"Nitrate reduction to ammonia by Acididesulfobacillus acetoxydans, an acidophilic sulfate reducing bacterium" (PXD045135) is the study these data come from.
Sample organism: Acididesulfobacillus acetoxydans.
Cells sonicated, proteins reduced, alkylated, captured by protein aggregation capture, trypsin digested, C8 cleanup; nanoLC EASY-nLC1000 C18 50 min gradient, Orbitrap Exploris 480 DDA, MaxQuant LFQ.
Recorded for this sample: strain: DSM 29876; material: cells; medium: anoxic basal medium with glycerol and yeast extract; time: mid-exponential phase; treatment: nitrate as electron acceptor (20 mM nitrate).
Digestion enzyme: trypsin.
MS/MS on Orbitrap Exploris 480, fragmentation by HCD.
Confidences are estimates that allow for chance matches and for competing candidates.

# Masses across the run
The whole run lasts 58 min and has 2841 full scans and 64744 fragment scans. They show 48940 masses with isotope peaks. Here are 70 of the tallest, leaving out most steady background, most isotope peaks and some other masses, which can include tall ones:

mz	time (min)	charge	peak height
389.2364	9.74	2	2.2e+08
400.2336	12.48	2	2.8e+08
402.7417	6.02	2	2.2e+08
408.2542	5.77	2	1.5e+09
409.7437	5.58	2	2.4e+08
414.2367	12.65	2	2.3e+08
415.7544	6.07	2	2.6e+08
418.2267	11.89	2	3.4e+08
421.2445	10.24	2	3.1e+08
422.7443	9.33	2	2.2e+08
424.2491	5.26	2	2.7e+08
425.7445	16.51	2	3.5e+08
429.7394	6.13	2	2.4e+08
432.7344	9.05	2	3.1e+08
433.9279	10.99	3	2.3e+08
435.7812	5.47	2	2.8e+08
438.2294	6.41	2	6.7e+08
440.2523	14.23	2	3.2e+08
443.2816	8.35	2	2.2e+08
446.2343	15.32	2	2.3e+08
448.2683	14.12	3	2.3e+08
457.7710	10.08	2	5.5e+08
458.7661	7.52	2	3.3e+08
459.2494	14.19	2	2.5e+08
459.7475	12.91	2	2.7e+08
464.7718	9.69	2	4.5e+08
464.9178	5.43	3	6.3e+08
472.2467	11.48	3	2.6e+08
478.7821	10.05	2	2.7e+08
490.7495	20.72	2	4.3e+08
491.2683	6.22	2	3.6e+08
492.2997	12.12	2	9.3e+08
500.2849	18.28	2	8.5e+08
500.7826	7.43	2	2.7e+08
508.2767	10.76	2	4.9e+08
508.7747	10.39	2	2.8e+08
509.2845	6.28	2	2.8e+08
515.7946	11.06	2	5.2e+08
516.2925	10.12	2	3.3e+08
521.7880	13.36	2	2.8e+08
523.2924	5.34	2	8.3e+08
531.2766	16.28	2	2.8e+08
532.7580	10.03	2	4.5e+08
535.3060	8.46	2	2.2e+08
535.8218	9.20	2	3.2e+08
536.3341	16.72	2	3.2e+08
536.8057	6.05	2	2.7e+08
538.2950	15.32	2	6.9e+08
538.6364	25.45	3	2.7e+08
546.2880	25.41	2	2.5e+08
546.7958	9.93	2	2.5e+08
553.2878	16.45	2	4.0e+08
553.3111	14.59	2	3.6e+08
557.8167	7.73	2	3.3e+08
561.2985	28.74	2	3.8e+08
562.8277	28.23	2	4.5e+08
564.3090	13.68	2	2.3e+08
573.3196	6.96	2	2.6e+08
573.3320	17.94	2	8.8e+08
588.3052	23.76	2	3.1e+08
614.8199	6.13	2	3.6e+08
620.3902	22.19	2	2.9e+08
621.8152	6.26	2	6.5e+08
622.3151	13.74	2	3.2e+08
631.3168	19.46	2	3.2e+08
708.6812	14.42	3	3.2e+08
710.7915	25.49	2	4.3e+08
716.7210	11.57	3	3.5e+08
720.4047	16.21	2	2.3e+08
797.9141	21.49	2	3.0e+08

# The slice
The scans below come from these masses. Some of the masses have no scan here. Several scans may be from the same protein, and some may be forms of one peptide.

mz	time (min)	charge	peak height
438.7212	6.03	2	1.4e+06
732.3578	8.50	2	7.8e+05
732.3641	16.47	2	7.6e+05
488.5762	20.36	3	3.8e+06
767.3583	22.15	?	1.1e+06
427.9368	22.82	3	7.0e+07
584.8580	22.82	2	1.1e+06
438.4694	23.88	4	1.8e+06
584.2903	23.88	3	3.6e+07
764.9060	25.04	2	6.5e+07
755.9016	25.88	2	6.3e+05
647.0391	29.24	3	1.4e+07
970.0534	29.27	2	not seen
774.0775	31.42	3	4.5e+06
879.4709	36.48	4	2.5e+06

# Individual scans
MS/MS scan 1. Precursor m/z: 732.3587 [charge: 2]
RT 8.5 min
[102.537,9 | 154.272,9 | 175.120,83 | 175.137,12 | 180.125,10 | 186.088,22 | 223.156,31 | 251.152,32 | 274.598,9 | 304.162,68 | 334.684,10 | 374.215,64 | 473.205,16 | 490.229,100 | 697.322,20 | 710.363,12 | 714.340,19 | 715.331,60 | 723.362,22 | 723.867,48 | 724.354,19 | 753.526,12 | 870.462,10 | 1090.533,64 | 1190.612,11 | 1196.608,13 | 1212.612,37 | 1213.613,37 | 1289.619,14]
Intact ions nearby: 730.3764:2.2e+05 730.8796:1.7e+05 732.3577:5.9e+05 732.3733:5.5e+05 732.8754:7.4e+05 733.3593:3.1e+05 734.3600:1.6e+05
Interpretation: MIEDVLKDSEER
Probability correct: 90%
Also possible: nothing close
Protein: Ribosome-recycling factor (frr, A0A8S0WHA8)
What each peak is: 175.12 y(1); 304.16 y(2); 723.36 p-H2O++; 1090.53 y(9); 1289.62 b(11)

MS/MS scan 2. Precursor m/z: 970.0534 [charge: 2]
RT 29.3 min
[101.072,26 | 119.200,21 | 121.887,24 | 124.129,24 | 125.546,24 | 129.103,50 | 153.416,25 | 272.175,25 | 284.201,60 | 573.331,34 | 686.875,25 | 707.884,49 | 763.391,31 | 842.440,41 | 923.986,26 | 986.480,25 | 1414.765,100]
Interpretation: VLAIQPWDKTTLPSIEK
Probability correct: 60%
Also possible: nothing close
Protein: Ribosome-recycling factor (frr, A0A8S0WHA8), if the peptide is right
What each peak is: 101.07 immonium Q; 129.10 y(1)-H2O; 284.20 b(3); 573.33 y(5); 707.88 y(12)++; 763.39 y(13)-NH3++; 1414.77 y(12)

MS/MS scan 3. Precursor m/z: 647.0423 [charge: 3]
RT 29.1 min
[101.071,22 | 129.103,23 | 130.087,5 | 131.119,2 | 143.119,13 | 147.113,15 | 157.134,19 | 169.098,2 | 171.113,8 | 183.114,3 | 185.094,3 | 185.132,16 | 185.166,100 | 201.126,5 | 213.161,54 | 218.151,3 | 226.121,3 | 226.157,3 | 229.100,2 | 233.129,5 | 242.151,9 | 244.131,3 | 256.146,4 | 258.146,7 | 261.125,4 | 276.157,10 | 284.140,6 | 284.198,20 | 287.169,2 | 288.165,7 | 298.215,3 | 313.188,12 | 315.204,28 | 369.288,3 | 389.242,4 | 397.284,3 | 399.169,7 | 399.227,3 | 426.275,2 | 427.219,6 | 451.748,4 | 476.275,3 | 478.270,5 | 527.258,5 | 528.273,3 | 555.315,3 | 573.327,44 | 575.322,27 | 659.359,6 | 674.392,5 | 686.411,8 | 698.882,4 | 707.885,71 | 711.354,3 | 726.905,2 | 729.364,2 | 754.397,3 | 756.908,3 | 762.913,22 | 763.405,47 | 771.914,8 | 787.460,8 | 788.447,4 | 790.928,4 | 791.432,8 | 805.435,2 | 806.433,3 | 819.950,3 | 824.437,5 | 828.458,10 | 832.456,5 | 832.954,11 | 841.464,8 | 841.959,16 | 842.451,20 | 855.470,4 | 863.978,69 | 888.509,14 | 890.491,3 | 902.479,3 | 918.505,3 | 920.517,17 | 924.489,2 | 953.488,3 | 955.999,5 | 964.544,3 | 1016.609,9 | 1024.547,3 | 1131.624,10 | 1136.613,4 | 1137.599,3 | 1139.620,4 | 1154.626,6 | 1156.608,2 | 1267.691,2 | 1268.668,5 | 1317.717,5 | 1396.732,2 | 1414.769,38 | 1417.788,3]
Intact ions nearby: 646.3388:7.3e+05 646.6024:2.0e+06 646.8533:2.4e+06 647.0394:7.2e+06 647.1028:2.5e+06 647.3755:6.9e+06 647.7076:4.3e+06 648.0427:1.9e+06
Interpretation: VLAIQPWDKTTLPSIEK
Probability correct: 99%
Also possible: nothing close
Protein: Ribosome-recycling factor (frr, A0A8S0WHA8)
What each peak is: 101.07 immonium Q; 129.10 y(1)-H2O; 130.09 y(1)-NH3; 147.11 y(1); 183.11 internal SI-H2O; 185.09 internal PS; 185.17 a(2); 201.13 internal SI; 213.16 b(2); 226.12 internal QP; 242.15 internal IQ; 244.13 internal DK; 256.15 internal PW-CO; 258.15 y(2)-H2O; 276.16 y(2); 284.14 internal PW; 284.20 b(3); 287.17 y(5)++; 298.22 internal LAI; 313.19 internal AIQ; 369.29 a(4); 389.24 y(3); 397.28 b(4); 399.17 internal PWD; 426.28 internal LAIQ; 427.22 internal PSIE; 476.28 y(4); 555.32 y(5)-H2O; 573.33 y(5); 659.36 y(11)++; 686.41 y(6); 698.88 y(12)-H2O++; 707.89 y(12)++; 729.36 internal PWDKTT; 762.91 y(13)-H2O++; 763.41 y(13)-NH3++; 771.91 y(13)++; 787.46 y(7); 819.95 y(14)-NH3++; 828.46 y(14)++; 855.47 y(15)-NH3++; 863.98 y(15)++; 888.51 y(8); 920.52 y(16)++; 1016.61 y(9); 1131.62 y(10); 1317.72 y(11); 1414.77 y(12)
Probably co-isolated: AVLDKMEAQLRPVETPMVPYPAK/4 at m/z 646.60, with 171.11 b(2); 218.15 y(2); 315.20 y(3); 399.23 b(4); 478.27 y(4); 575.32 y(5); 674.39 y(6); 805.44 y(7); 902.48 y(8)

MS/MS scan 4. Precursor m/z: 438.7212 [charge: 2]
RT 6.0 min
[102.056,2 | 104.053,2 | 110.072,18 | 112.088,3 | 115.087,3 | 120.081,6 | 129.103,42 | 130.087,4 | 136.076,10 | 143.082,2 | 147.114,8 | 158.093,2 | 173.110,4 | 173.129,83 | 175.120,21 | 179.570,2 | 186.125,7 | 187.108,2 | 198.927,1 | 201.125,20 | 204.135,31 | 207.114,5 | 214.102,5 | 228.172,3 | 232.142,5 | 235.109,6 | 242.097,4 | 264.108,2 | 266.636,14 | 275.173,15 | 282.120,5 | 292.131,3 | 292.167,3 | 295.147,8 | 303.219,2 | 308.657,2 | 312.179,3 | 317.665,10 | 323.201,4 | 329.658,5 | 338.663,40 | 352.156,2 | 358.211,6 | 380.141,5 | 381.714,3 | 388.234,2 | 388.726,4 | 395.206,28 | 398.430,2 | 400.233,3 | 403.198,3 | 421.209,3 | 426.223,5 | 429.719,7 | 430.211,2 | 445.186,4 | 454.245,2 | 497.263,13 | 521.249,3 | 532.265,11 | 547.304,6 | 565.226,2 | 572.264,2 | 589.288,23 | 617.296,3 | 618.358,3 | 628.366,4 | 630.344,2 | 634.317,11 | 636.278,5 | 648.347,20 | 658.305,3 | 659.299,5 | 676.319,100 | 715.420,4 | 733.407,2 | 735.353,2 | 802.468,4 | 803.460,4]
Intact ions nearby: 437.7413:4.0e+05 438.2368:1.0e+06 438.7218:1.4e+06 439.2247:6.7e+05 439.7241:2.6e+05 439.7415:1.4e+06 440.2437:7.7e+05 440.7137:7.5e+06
Interpretation: SLSGHYGR
Probability correct: 99%
Also possible: nothing close
Protein: protein-tyrosine-phosphatase (DEACI_2071, A0A8S0Y0I0)
What each peak is: 110.07 immonium H; 112.09 immonium R-NH3; 136.08 immonium Y; 158.09 y(1)-NH3; 173.13 a(2); 175.12 y(1); 201.13 b(2); 232.14 y(2); 266.64 y(4)++; 282.12 internal SGH; 295.15 y(5)++; 329.66 y(6)-H2O++; 338.66 y(6)++; 395.21 y(3); 429.72 p-H2O++; 430.21 p-NH3++; 445.19 internal SGHY; 532.27 y(4); 572.26 y(5)-NH3; 589.29 y(5); 658.31 y(6)-H2O; 659.30 y(6)-NH3; 676.32 y(6)

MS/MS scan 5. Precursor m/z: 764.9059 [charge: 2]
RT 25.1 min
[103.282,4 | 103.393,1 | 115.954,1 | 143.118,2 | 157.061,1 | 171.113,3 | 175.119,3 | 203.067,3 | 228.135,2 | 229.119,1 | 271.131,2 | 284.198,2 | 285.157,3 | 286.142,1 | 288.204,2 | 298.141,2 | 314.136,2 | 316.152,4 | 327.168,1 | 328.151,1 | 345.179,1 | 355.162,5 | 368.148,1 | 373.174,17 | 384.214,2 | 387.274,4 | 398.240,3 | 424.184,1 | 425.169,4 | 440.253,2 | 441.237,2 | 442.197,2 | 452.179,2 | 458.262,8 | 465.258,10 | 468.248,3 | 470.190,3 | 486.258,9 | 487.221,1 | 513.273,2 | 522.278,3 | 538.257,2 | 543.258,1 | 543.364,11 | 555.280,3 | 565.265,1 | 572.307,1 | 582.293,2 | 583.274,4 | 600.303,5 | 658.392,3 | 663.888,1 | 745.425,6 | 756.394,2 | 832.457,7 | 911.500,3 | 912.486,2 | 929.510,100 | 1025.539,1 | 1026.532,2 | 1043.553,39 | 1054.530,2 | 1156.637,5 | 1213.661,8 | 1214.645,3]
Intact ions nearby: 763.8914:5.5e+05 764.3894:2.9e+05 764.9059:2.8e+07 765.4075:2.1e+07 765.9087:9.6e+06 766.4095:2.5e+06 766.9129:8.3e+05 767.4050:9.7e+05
Interpretation: SDLGLNPSSDGVVIR
Probability correct: 99%
Also possible: nothing close
Protein: Ribosome-recycling factor (frr, A0A8S0WHA8)
What each peak is: 143.12 internal LG-CO; 171.11 internal LG; 175.12 y(1); 203.07 b(2); 228.14 internal LN; 229.12 internal DL; 284.20 internal LGL; 285.16 internal GLN; 286.14 internal DLG; 288.20 y(2); 298.14 b(3)-H2O; 316.15 b(3); 345.18 a(4); 355.16 b(4)-H2O; 373.17 b(4); 387.27 y(3); 398.24 internal LGLN; 458.26 a(5); 465.26 y(9)++; 468.25 b(5)-H2O; 486.26 b(5); 513.27 y(10)-H2O++; 522.28 y(10)++; 543.36 y(5); 572.31 a(6); 582.29 b(6)-H2O; 583.27 b(6)-NH3; 600.30 b(6); 658.39 y(6); 745.43 y(7); 756.39 p-NH3++; 832.46 y(8); 911.50 y(9)-H2O; 912.49 y(9)-NH3; 929.51 y(9); 1025.54 y(10)-H2O; 1026.53 y(10)-NH3; 1043.55 y(10); 1156.64 y(11); 1213.66 y(12)

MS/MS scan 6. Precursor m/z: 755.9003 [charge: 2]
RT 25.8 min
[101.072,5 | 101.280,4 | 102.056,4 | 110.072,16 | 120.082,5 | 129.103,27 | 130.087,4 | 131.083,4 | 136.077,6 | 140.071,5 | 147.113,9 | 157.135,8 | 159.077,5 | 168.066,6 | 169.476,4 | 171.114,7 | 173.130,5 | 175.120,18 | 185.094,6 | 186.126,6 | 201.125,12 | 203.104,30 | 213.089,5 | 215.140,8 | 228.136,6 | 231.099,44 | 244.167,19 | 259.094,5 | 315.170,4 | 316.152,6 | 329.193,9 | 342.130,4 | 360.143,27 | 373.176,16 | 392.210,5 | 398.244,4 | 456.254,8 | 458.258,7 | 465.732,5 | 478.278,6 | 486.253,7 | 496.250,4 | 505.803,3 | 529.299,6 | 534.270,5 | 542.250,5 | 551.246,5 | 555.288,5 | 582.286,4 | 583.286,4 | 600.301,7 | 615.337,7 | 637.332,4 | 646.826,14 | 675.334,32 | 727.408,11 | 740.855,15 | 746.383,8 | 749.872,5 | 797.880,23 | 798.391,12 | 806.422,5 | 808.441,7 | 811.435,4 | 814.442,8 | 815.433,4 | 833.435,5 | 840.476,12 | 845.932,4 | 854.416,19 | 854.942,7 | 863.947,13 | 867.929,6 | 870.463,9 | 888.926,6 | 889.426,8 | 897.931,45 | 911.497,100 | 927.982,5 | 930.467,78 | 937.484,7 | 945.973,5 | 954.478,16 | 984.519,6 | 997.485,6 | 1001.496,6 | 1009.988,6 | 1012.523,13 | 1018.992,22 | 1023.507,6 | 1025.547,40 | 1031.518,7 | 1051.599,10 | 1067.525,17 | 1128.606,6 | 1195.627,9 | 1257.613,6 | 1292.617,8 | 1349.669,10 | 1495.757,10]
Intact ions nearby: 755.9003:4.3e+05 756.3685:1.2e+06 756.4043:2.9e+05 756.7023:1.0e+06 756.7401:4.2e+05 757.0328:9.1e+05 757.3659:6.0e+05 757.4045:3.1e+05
Interpretation: SDLGLNPSSD(-h2o)GVVIR
Probability correct: 40%
Also possible: SDLGLNPSS(-h2o)DGVVIR (confidence 40%)
Positional isomers that this scan does not fully resolve.
Protein: Ribosome-recycling factor (frr, A0A8S0WHA8), if the peptide is right
What each peak is (best match): 175.12 y(1); 316.15 b(3); 373.18 b(4); 398.24 internal LGLN; 456.25 y(9)++; 486.25 b(5); 582.29 b(6)-H2O; 600.30 b(6); 727.41 y(7); 814.44 y(8); 911.50 y(9); 1025.55 y(10); 1195.63 y(12)

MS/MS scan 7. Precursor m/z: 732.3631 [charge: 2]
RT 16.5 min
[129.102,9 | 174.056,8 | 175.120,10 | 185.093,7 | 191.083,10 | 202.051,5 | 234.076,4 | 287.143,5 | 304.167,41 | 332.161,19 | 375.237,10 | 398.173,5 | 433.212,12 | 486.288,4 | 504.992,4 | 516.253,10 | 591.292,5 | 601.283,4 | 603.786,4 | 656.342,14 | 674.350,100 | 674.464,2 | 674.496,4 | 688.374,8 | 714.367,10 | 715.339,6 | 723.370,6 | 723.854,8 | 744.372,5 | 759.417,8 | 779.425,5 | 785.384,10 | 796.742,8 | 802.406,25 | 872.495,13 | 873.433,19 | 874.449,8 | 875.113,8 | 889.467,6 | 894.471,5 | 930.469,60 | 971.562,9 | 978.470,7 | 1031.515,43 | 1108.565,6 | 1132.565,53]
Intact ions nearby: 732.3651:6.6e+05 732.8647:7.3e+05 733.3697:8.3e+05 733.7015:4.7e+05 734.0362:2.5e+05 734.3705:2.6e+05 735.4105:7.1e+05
Interpretation: MIEDVLKDSEER
Probability correct: 80%
Also possible: nothing close
Protein: Ribosome-recycling factor (frr, A0A8S0WHA8), if the peptide is right
What each peak is: 175.12 y(1); 304.17 y(2); 433.21 y(3); 516.25 b(9)++; 601.28 y(10)-H2O++; 723.85 p-NH3++; 1031.52 b(9)

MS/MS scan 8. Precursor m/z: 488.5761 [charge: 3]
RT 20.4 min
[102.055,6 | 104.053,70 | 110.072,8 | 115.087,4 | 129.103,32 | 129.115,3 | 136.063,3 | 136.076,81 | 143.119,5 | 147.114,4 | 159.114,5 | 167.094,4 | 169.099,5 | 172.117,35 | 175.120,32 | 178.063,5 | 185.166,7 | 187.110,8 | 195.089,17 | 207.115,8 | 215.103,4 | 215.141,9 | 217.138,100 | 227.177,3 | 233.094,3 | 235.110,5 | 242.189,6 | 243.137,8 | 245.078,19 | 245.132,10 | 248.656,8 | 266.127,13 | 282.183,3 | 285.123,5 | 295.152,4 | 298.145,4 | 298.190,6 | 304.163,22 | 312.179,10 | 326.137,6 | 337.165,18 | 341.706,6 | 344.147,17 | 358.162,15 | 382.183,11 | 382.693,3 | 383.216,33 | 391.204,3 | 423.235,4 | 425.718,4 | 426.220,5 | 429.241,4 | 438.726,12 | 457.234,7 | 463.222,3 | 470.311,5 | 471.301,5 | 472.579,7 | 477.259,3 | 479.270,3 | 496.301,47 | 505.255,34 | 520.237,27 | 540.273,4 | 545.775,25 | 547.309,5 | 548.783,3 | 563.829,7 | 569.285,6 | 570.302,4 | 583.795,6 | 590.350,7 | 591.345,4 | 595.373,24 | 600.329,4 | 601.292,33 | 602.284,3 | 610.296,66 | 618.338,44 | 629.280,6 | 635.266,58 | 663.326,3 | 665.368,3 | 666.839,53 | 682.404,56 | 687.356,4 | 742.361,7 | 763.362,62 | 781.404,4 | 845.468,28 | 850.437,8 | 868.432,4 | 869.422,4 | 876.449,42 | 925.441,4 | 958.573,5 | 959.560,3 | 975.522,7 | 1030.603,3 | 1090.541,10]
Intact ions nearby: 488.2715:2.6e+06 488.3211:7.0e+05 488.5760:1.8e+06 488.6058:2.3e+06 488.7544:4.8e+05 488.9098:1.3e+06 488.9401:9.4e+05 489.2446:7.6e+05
Same neutral mass as scan 1, in a different charge state, but 12 min later. Shared peaks include scan 1's y(1), y(2) and y(9).
Interpretation: MIEDVLKDSEER
Probability correct: 99%
Also possible: nothing close
Protein: Ribosome-recycling factor (frr, A0A8S0WHA8)
What each peak is: 102.06 immonium E; 104.05 immonium M; 129.12 immonium R; 175.12 y(1); 187.11 internal DV-CO; 215.10 internal DV; 215.14 internal IE-CO; 217.14 a(2); 242.19 internal LK; 243.14 internal IE; 245.08 internal ED; 245.13 b(2); 304.16 y(2); 326.14 internal EDV-H2O; 344.15 internal EDV; 358.16 internal IED; 382.18 y(6)++; 438.73 y(7)++; 457.23 internal IEDV; 520.24 y(4); 545.78 y(9)++; 601.29 y(10)-H2O++; 610.30 y(10)++; 635.27 y(5); 666.84 y(11)++; 763.36 y(6); 876.45 y(7); 975.52 y(8); 1090.54 y(9)
Probably co-isolated: GHAAPALYSVLAHR/3 at m/z 488.27, with 195.09 b(2); 266.13 b(3); 312.18 y(2); 337.17 b(4); 383.22 y(3); 496.30 y(4); 505.26 b(6); 595.37 y(5); 618.34 b(7); 682.40 y(6); 781.40 b(8); 845.47 y(7); 868.43 b(9)

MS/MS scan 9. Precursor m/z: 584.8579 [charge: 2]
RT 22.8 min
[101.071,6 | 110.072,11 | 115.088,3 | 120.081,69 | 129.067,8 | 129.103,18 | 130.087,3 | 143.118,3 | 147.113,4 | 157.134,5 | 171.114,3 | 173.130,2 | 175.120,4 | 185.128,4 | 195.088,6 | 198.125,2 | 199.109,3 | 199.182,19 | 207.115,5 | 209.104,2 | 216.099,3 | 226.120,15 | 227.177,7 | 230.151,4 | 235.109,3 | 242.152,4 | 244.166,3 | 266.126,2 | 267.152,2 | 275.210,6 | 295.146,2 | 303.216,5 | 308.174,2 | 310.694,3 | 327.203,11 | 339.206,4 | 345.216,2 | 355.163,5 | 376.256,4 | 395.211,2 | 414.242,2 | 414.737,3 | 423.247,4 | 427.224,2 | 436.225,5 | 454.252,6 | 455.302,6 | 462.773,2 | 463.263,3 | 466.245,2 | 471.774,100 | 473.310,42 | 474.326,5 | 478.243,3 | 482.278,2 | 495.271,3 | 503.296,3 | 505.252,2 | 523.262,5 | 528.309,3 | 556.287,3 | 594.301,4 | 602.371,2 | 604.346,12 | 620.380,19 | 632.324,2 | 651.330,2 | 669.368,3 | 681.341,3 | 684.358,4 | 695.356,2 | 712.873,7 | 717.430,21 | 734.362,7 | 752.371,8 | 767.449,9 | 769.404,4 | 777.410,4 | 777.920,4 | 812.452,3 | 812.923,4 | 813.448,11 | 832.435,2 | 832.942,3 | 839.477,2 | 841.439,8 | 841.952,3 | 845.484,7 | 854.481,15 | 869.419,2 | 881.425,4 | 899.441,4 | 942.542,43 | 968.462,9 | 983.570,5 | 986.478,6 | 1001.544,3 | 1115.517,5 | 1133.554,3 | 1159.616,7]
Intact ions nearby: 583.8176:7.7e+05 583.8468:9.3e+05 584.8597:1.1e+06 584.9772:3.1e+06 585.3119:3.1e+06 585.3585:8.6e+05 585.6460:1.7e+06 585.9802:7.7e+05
Interpretation: IIPQLTAEKR
Probability correct: 99%
Also possible: nothing close
Protein: Ribosome-recycling factor (frr, A0A8S0WHA8)
What each peak is: 101.07 immonium Q; 175.12 y(1); 199.18 a(2); 227.18 b(2); 303.22 y(2); 339.21 internal IPQ; 414.74 y(7)-NH3++; 423.25 y(7)++; 462.77 y(8)-H2O++; 463.26 y(8)-NH3++; 471.77 y(8)++; 503.30 y(4); 604.35 y(5); 717.43 y(6); 845.48 y(7); 942.54 y(8)

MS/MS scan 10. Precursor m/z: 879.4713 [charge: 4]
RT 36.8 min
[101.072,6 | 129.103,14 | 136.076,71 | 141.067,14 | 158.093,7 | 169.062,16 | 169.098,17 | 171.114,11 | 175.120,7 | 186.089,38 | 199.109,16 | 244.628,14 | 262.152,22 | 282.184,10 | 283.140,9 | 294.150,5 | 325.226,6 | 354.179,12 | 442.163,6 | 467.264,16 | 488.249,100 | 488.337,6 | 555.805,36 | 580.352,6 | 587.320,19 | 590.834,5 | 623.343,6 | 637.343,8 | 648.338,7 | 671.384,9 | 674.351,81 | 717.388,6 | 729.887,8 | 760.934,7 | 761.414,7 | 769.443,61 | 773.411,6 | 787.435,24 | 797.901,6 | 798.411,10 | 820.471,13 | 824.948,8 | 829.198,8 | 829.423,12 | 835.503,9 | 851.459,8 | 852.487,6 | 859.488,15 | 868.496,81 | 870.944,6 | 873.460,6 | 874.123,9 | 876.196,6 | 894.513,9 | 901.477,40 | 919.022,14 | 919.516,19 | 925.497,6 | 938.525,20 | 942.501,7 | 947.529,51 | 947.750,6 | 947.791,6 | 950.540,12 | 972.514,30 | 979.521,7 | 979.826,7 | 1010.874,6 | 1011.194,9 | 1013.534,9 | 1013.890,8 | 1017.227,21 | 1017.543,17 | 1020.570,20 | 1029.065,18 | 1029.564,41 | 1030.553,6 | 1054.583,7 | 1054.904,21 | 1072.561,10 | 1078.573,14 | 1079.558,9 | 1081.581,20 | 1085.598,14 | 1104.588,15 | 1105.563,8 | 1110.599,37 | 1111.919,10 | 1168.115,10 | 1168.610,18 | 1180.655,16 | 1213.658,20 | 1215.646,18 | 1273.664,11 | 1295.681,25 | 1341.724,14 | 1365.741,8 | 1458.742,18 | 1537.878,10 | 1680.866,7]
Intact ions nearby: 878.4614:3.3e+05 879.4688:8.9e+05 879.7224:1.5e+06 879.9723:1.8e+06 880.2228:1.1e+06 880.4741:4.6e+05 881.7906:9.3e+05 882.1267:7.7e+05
Interpretation: ANPALLDRVMVDYYGTPTPVKQLANLSVPESR
Probability correct: 99%
Also possible: nothing close
Protein: Ribosome-recycling factor (frr, A0A8S0WHA8)
What each peak is: 101.07 immonium Q; 136.08 immonium Y; 158.09 a(2); 169.06 b(2)-NH3; 169.10 internal PA; 171.11 internal TP-CO; 175.12 y(1); 186.09 b(2); 199.11 internal TP; 244.63 y(4)++; 262.15 y(2); 282.18 internal PAL; 283.14 b(3); 325.23 internal PVK; 354.18 b(4); 442.16 internal DYY; 467.26 b(5); 488.25 y(4); 580.35 b(6); 587.32 y(5); 590.83 b(11)++; 648.34 b(12)++; 671.38 y(12)++; 674.35 y(6); 729.89 b(13)++; 760.93 y(14)-NH3++; 769.44 y(14)++; 787.44 y(7); 859.49 y(16)-H2O++; 868.50 y(16)++; 901.48 y(8); 919.02 y(17)++; 919.52 y(17)++ iso1; 938.53 y(18)-H2O++; 947.53 y(18)++; 950.54 b(9); 972.51 y(9); 1029.07 y(19)++; 1029.56 y(19)++ iso1; 1054.58 y(28)+++; 1081.58 b(10); 1085.60 y(10); 1110.60 y(20)++; 1168.12 y(21)++; 1168.61 y(21)++ iso1; 1180.66 b(11); 1213.66 y(11); 1215.65 b(22)++; 1295.68 b(12); 1458.74 b(13); 1537.88 y(14)

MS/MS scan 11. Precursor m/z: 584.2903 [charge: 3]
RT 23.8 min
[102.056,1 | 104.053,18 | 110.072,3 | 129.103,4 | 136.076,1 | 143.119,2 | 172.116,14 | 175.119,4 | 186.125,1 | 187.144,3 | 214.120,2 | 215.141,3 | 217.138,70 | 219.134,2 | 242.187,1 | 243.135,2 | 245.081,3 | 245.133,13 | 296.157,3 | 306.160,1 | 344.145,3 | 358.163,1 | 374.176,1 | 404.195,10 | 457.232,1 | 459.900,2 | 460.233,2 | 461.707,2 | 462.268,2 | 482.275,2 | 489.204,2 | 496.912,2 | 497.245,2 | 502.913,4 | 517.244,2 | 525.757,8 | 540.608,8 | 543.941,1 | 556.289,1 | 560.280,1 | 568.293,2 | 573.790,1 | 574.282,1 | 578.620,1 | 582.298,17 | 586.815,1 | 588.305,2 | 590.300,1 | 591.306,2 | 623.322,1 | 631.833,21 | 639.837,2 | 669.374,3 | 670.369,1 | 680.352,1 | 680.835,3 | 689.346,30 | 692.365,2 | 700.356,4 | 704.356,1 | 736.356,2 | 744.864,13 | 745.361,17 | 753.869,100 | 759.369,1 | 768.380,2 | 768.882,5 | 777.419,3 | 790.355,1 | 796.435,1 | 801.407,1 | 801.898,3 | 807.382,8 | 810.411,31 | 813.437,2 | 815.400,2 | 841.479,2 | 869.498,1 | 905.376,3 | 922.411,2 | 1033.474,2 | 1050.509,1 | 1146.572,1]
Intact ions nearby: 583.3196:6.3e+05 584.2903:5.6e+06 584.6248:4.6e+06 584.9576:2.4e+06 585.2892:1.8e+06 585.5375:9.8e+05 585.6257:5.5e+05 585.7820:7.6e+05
Compared with scan 8, the neutral mass is about 287.14 Da heavier. Recurring here: scan 8's b(2) and y(1). Moved by the same mass, divided by the ion's charge: scan 8's y(2) to 591.31 (y(4) here), y(4) to 807.38 (y(6) here), y(5) to 922.41 (y(7) here), y(6) to 1050.51 (y(8) here), y(6)++ to 525.76 (y(8)++ here).
Interpretation: MIEDVLKDSEERMR
Probability correct: 99%
Also possible: nothing close
Protein: Ribosome-recycling factor (frr, A0A8S0WHA8)
What each peak is: 102.06 immonium E; 104.05 immonium M; 175.12 y(1); 215.14 internal IE-CO; 217.14 a(2); 242.19 internal LK; 243.14 internal IE; 245.13 b(2); 296.16 y(4)++; 306.16 y(2); 344.15 internal EDV; 358.16 internal IED; 374.18 b(3); 404.20 y(6)++; 457.23 internal IEDV; 459.90 y(11)+++; 460.23 y(11)+++ iso1; 461.71 y(7)++; 489.20 b(4); 502.91 y(12)+++; 517.24 y(8)-NH3++; 525.76 y(8)++; 540.61 y(13)+++; 573.79 y(9)-NH3++; 574.28 y(4)-NH3; 578.62 p-NH3+++; 582.30 y(9)++; 591.31 y(4); 623.32 y(10)-NH3++; 631.83 y(10)++; 680.84 y(11)-NH3++; 689.35 y(11)++; 744.86 y(12)-H2O++; 745.36 y(12)-NH3++; 753.87 y(12)++; 790.36 y(6)-NH3; 801.41 y(13)-H2O++; 801.90 y(13)-NH3++; 807.38 y(6); 810.41 y(13)++; 905.38 y(7)-NH3; 922.41 y(7); 1033.47 y(8)-NH3; 1050.51 y(8); 1146.57 y(9)-NH3

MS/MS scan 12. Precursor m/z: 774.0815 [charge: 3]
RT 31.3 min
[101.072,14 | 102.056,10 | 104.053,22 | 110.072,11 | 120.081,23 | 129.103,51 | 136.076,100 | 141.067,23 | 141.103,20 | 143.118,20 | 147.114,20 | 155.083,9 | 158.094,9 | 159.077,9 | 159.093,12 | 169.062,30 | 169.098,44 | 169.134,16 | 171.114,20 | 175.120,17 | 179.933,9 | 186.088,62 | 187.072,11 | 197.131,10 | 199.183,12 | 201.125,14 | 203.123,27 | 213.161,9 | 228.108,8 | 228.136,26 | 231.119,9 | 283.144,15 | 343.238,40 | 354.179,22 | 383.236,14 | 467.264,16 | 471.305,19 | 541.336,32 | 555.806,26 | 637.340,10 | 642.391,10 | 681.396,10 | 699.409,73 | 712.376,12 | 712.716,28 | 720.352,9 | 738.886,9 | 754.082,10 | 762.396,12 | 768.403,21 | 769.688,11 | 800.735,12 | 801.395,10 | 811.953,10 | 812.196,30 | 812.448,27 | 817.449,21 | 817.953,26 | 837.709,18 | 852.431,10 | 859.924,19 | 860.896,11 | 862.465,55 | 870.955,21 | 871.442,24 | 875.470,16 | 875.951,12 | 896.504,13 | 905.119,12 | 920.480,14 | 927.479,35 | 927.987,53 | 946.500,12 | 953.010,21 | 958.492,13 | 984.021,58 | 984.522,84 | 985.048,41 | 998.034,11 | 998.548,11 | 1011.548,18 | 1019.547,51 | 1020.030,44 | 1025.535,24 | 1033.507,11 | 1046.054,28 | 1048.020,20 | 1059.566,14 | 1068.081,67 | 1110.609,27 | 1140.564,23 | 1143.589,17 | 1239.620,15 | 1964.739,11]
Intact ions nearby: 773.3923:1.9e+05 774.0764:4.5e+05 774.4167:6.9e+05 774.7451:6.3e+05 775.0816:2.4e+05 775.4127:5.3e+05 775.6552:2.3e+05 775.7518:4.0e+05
Relative to scan 10, this peptide measures about 1194.63 Da lighter. Shared peaks include scan 10's b(2), b(3), b(4) and b(5). Shifted by that mass: that scan's y(14) to 343.24 (y(3) here).
Interpretation: ANPALLDRVMVDYYGTPTPVK
Probability correct: 99%
Also possible: nothing close
Protein: Ribosome-recycling factor (frr, A0A8S0WHA8)
What each peak is: 104.05 immonium M; 129.10 y(1)-H2O; 136.08 immonium Y; 147.11 y(1); 158.09 a(2); 169.06 b(2)-NH3; 186.09 b(2); 283.14 b(3); 343.24 y(3); 354.18 b(4); 467.26 b(5); 541.34 y(5); 642.39 y(6); 681.40 y(7)-H2O; 699.41 y(7); 768.40 p-NH3+++; 862.47 y(8); 870.96 y(15)++; 927.48 y(16)++; 927.99 y(16)++ iso1; 984.02 y(17)++; 984.52 y(17)++ iso1; 1019.55 y(18)++; 1025.54 y(9); 1059.57 y(19)-NH3++; 1068.08 y(19)++; 1140.56 y(10); 1239.62 y(11)

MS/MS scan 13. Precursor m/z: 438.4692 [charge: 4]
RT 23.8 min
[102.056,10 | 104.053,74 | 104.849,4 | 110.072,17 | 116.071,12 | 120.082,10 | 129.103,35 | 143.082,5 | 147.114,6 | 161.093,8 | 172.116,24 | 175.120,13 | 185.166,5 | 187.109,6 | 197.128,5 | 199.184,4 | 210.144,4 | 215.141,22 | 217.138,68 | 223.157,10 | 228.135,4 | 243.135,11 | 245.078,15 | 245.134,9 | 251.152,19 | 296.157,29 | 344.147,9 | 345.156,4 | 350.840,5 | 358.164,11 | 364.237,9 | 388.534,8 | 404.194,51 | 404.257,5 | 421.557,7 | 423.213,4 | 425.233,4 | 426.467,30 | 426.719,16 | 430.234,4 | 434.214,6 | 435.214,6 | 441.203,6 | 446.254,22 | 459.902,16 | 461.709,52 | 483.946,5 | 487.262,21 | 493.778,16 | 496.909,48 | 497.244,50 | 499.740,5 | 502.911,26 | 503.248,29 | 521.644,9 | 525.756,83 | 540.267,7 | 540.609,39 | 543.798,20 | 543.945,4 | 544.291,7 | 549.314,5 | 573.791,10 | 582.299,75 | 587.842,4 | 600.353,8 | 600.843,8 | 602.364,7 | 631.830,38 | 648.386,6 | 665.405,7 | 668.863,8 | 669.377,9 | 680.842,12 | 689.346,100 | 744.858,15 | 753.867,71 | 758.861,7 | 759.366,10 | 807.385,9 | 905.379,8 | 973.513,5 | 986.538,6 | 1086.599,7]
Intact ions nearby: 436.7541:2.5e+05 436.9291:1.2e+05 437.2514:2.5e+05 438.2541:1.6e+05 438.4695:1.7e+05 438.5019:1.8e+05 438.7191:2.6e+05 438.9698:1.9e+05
Same neutral mass as scan 11, in a different charge state and at about the same time. Recurring here: that scan's y(8)++, y(9)++, y(10)++, y(11)++, y(11)+++, y(12)++, y(12)+++ and y(13)+++.
Interpretation: MIEDVLKDSEERMR
Probability correct: 99%
Also possible: nothing close
Protein: Ribosome-recycling factor (frr, A0A8S0WHA8)
What each peak is: 102.06 immonium E; 104.05 immonium M; 175.12 y(1); 215.14 internal IE-CO; 217.14 a(2); 243.14 internal IE; 245.08 internal ED; 245.13 b(2); 296.16 y(4)++; 344.15 internal EDV; 350.84 y(8)+++; 358.16 internal IED; 388.53 y(9)+++; 404.19 y(6)++; 421.56 y(10)+++; 434.21 p-NH3++++; 459.90 y(11)+++; 461.71 y(7)++; 502.91 y(12)+++; 503.25 y(12)+++ iso1; 525.76 y(8)++; 540.61 y(13)+++; 573.79 y(9)-NH3++; 582.30 y(9)++; 631.83 y(10)++; 680.84 y(11)-NH3++; 689.35 y(11)++; 744.86 y(12)-H2O++; 753.87 y(12)++; 807.39 y(6); 905.38 y(7)-NH3

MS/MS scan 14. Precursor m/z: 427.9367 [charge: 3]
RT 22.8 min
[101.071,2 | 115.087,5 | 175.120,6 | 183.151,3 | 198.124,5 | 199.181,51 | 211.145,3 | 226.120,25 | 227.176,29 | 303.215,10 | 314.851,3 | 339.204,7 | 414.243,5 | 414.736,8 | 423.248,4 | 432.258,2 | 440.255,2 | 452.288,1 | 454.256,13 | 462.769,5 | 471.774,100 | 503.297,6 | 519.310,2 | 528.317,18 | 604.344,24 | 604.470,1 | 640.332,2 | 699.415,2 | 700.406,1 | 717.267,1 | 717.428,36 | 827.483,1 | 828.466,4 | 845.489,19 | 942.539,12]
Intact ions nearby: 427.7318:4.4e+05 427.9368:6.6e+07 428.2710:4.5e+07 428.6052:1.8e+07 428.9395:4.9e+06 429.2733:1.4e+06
Compared with scan 9, this peptide measures about 113.09 Da heavier. The two peak together, so the shorter may have broken off the longer in the ion source. The peaks in common include scan 9's y(2), y(4), y(5), y(6), y(7), y(7)++, y(8) and y(8)++.
Interpretation: LIIPQLTAEKR
Probability correct: 99%
Also possible: nothing close
Protein: Ribosome-recycling factor (frr, A0A8S0WHA8)
What each peak is: 101.07 immonium Q; 175.12 y(1); 183.15 internal IP-CO; 198.12 internal PQ-CO; 199.18 a(2); 211.15 internal IP; 226.12 internal PQ; 227.18 b(2); 303.22 y(2); 314.85 y(8)+++; 339.20 internal IPQ; 414.74 y(7)-NH3++; 423.25 y(7)++; 432.26 y(3); 440.26 internal PQLT; 452.29 internal IIPQ; 462.77 y(8)-H2O++; 471.77 y(8)++; 503.30 y(4); 519.31 y(9)-H2O++; 528.32 y(9)++; 604.34 y(5); 640.33 internal PQLTAE; 699.42 y(6)-H2O; 700.41 y(6)-NH3; 717.43 y(6); 827.48 y(7)-H2O; 828.47 y(7)-NH3; 845.49 y(7); 942.54 y(8)

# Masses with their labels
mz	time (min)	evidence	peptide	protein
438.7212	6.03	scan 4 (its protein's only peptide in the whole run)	SLSGHYGR	protein-tyrosine-phosphatase (A0A8S0Y0I0) (rests on one peptide)
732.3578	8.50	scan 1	MIEDVLKDSEER	frr
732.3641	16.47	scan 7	MIEDVLKDSEER (uncertain)	frr, if the peptide is right
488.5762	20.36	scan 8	MIEDVLKDSEER	frr
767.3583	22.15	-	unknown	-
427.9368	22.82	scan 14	LIIPQLTAEKR	frr
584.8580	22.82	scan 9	IIPQLTAEKR	frr
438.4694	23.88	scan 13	MIEDVLKDSEERMR	frr
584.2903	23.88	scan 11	MIEDVLKDSEERMR	frr
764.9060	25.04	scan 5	SDLGLNPSSDGVVIR	frr
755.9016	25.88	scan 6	SDLGLNPSSD(-h2o)GVVIR (only a guess)	frr, if the peptide is right
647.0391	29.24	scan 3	VLAIQPWDKTTLPSIEK	frr
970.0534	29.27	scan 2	VLAIQPWDKTTLPSIEK (uncertain)	frr, if the peptide is right
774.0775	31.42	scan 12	ANPALLDRVMVDYYGTPTPVK	frr
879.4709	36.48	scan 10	ANPALLDRVMVDYYGTPTPVKQLANLSVPESR	frr

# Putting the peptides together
- Scans 1, 3, 5, 8, 9, 10, 11, 12, 13 and 14: 8 peptides of Ribosome-recycling factor (frr, A0A8S0WHA8). These scans cover residues 1-14, 32-80 and 85-110 of its 185 residues. Scans 2, 6 and 7 may belong here too.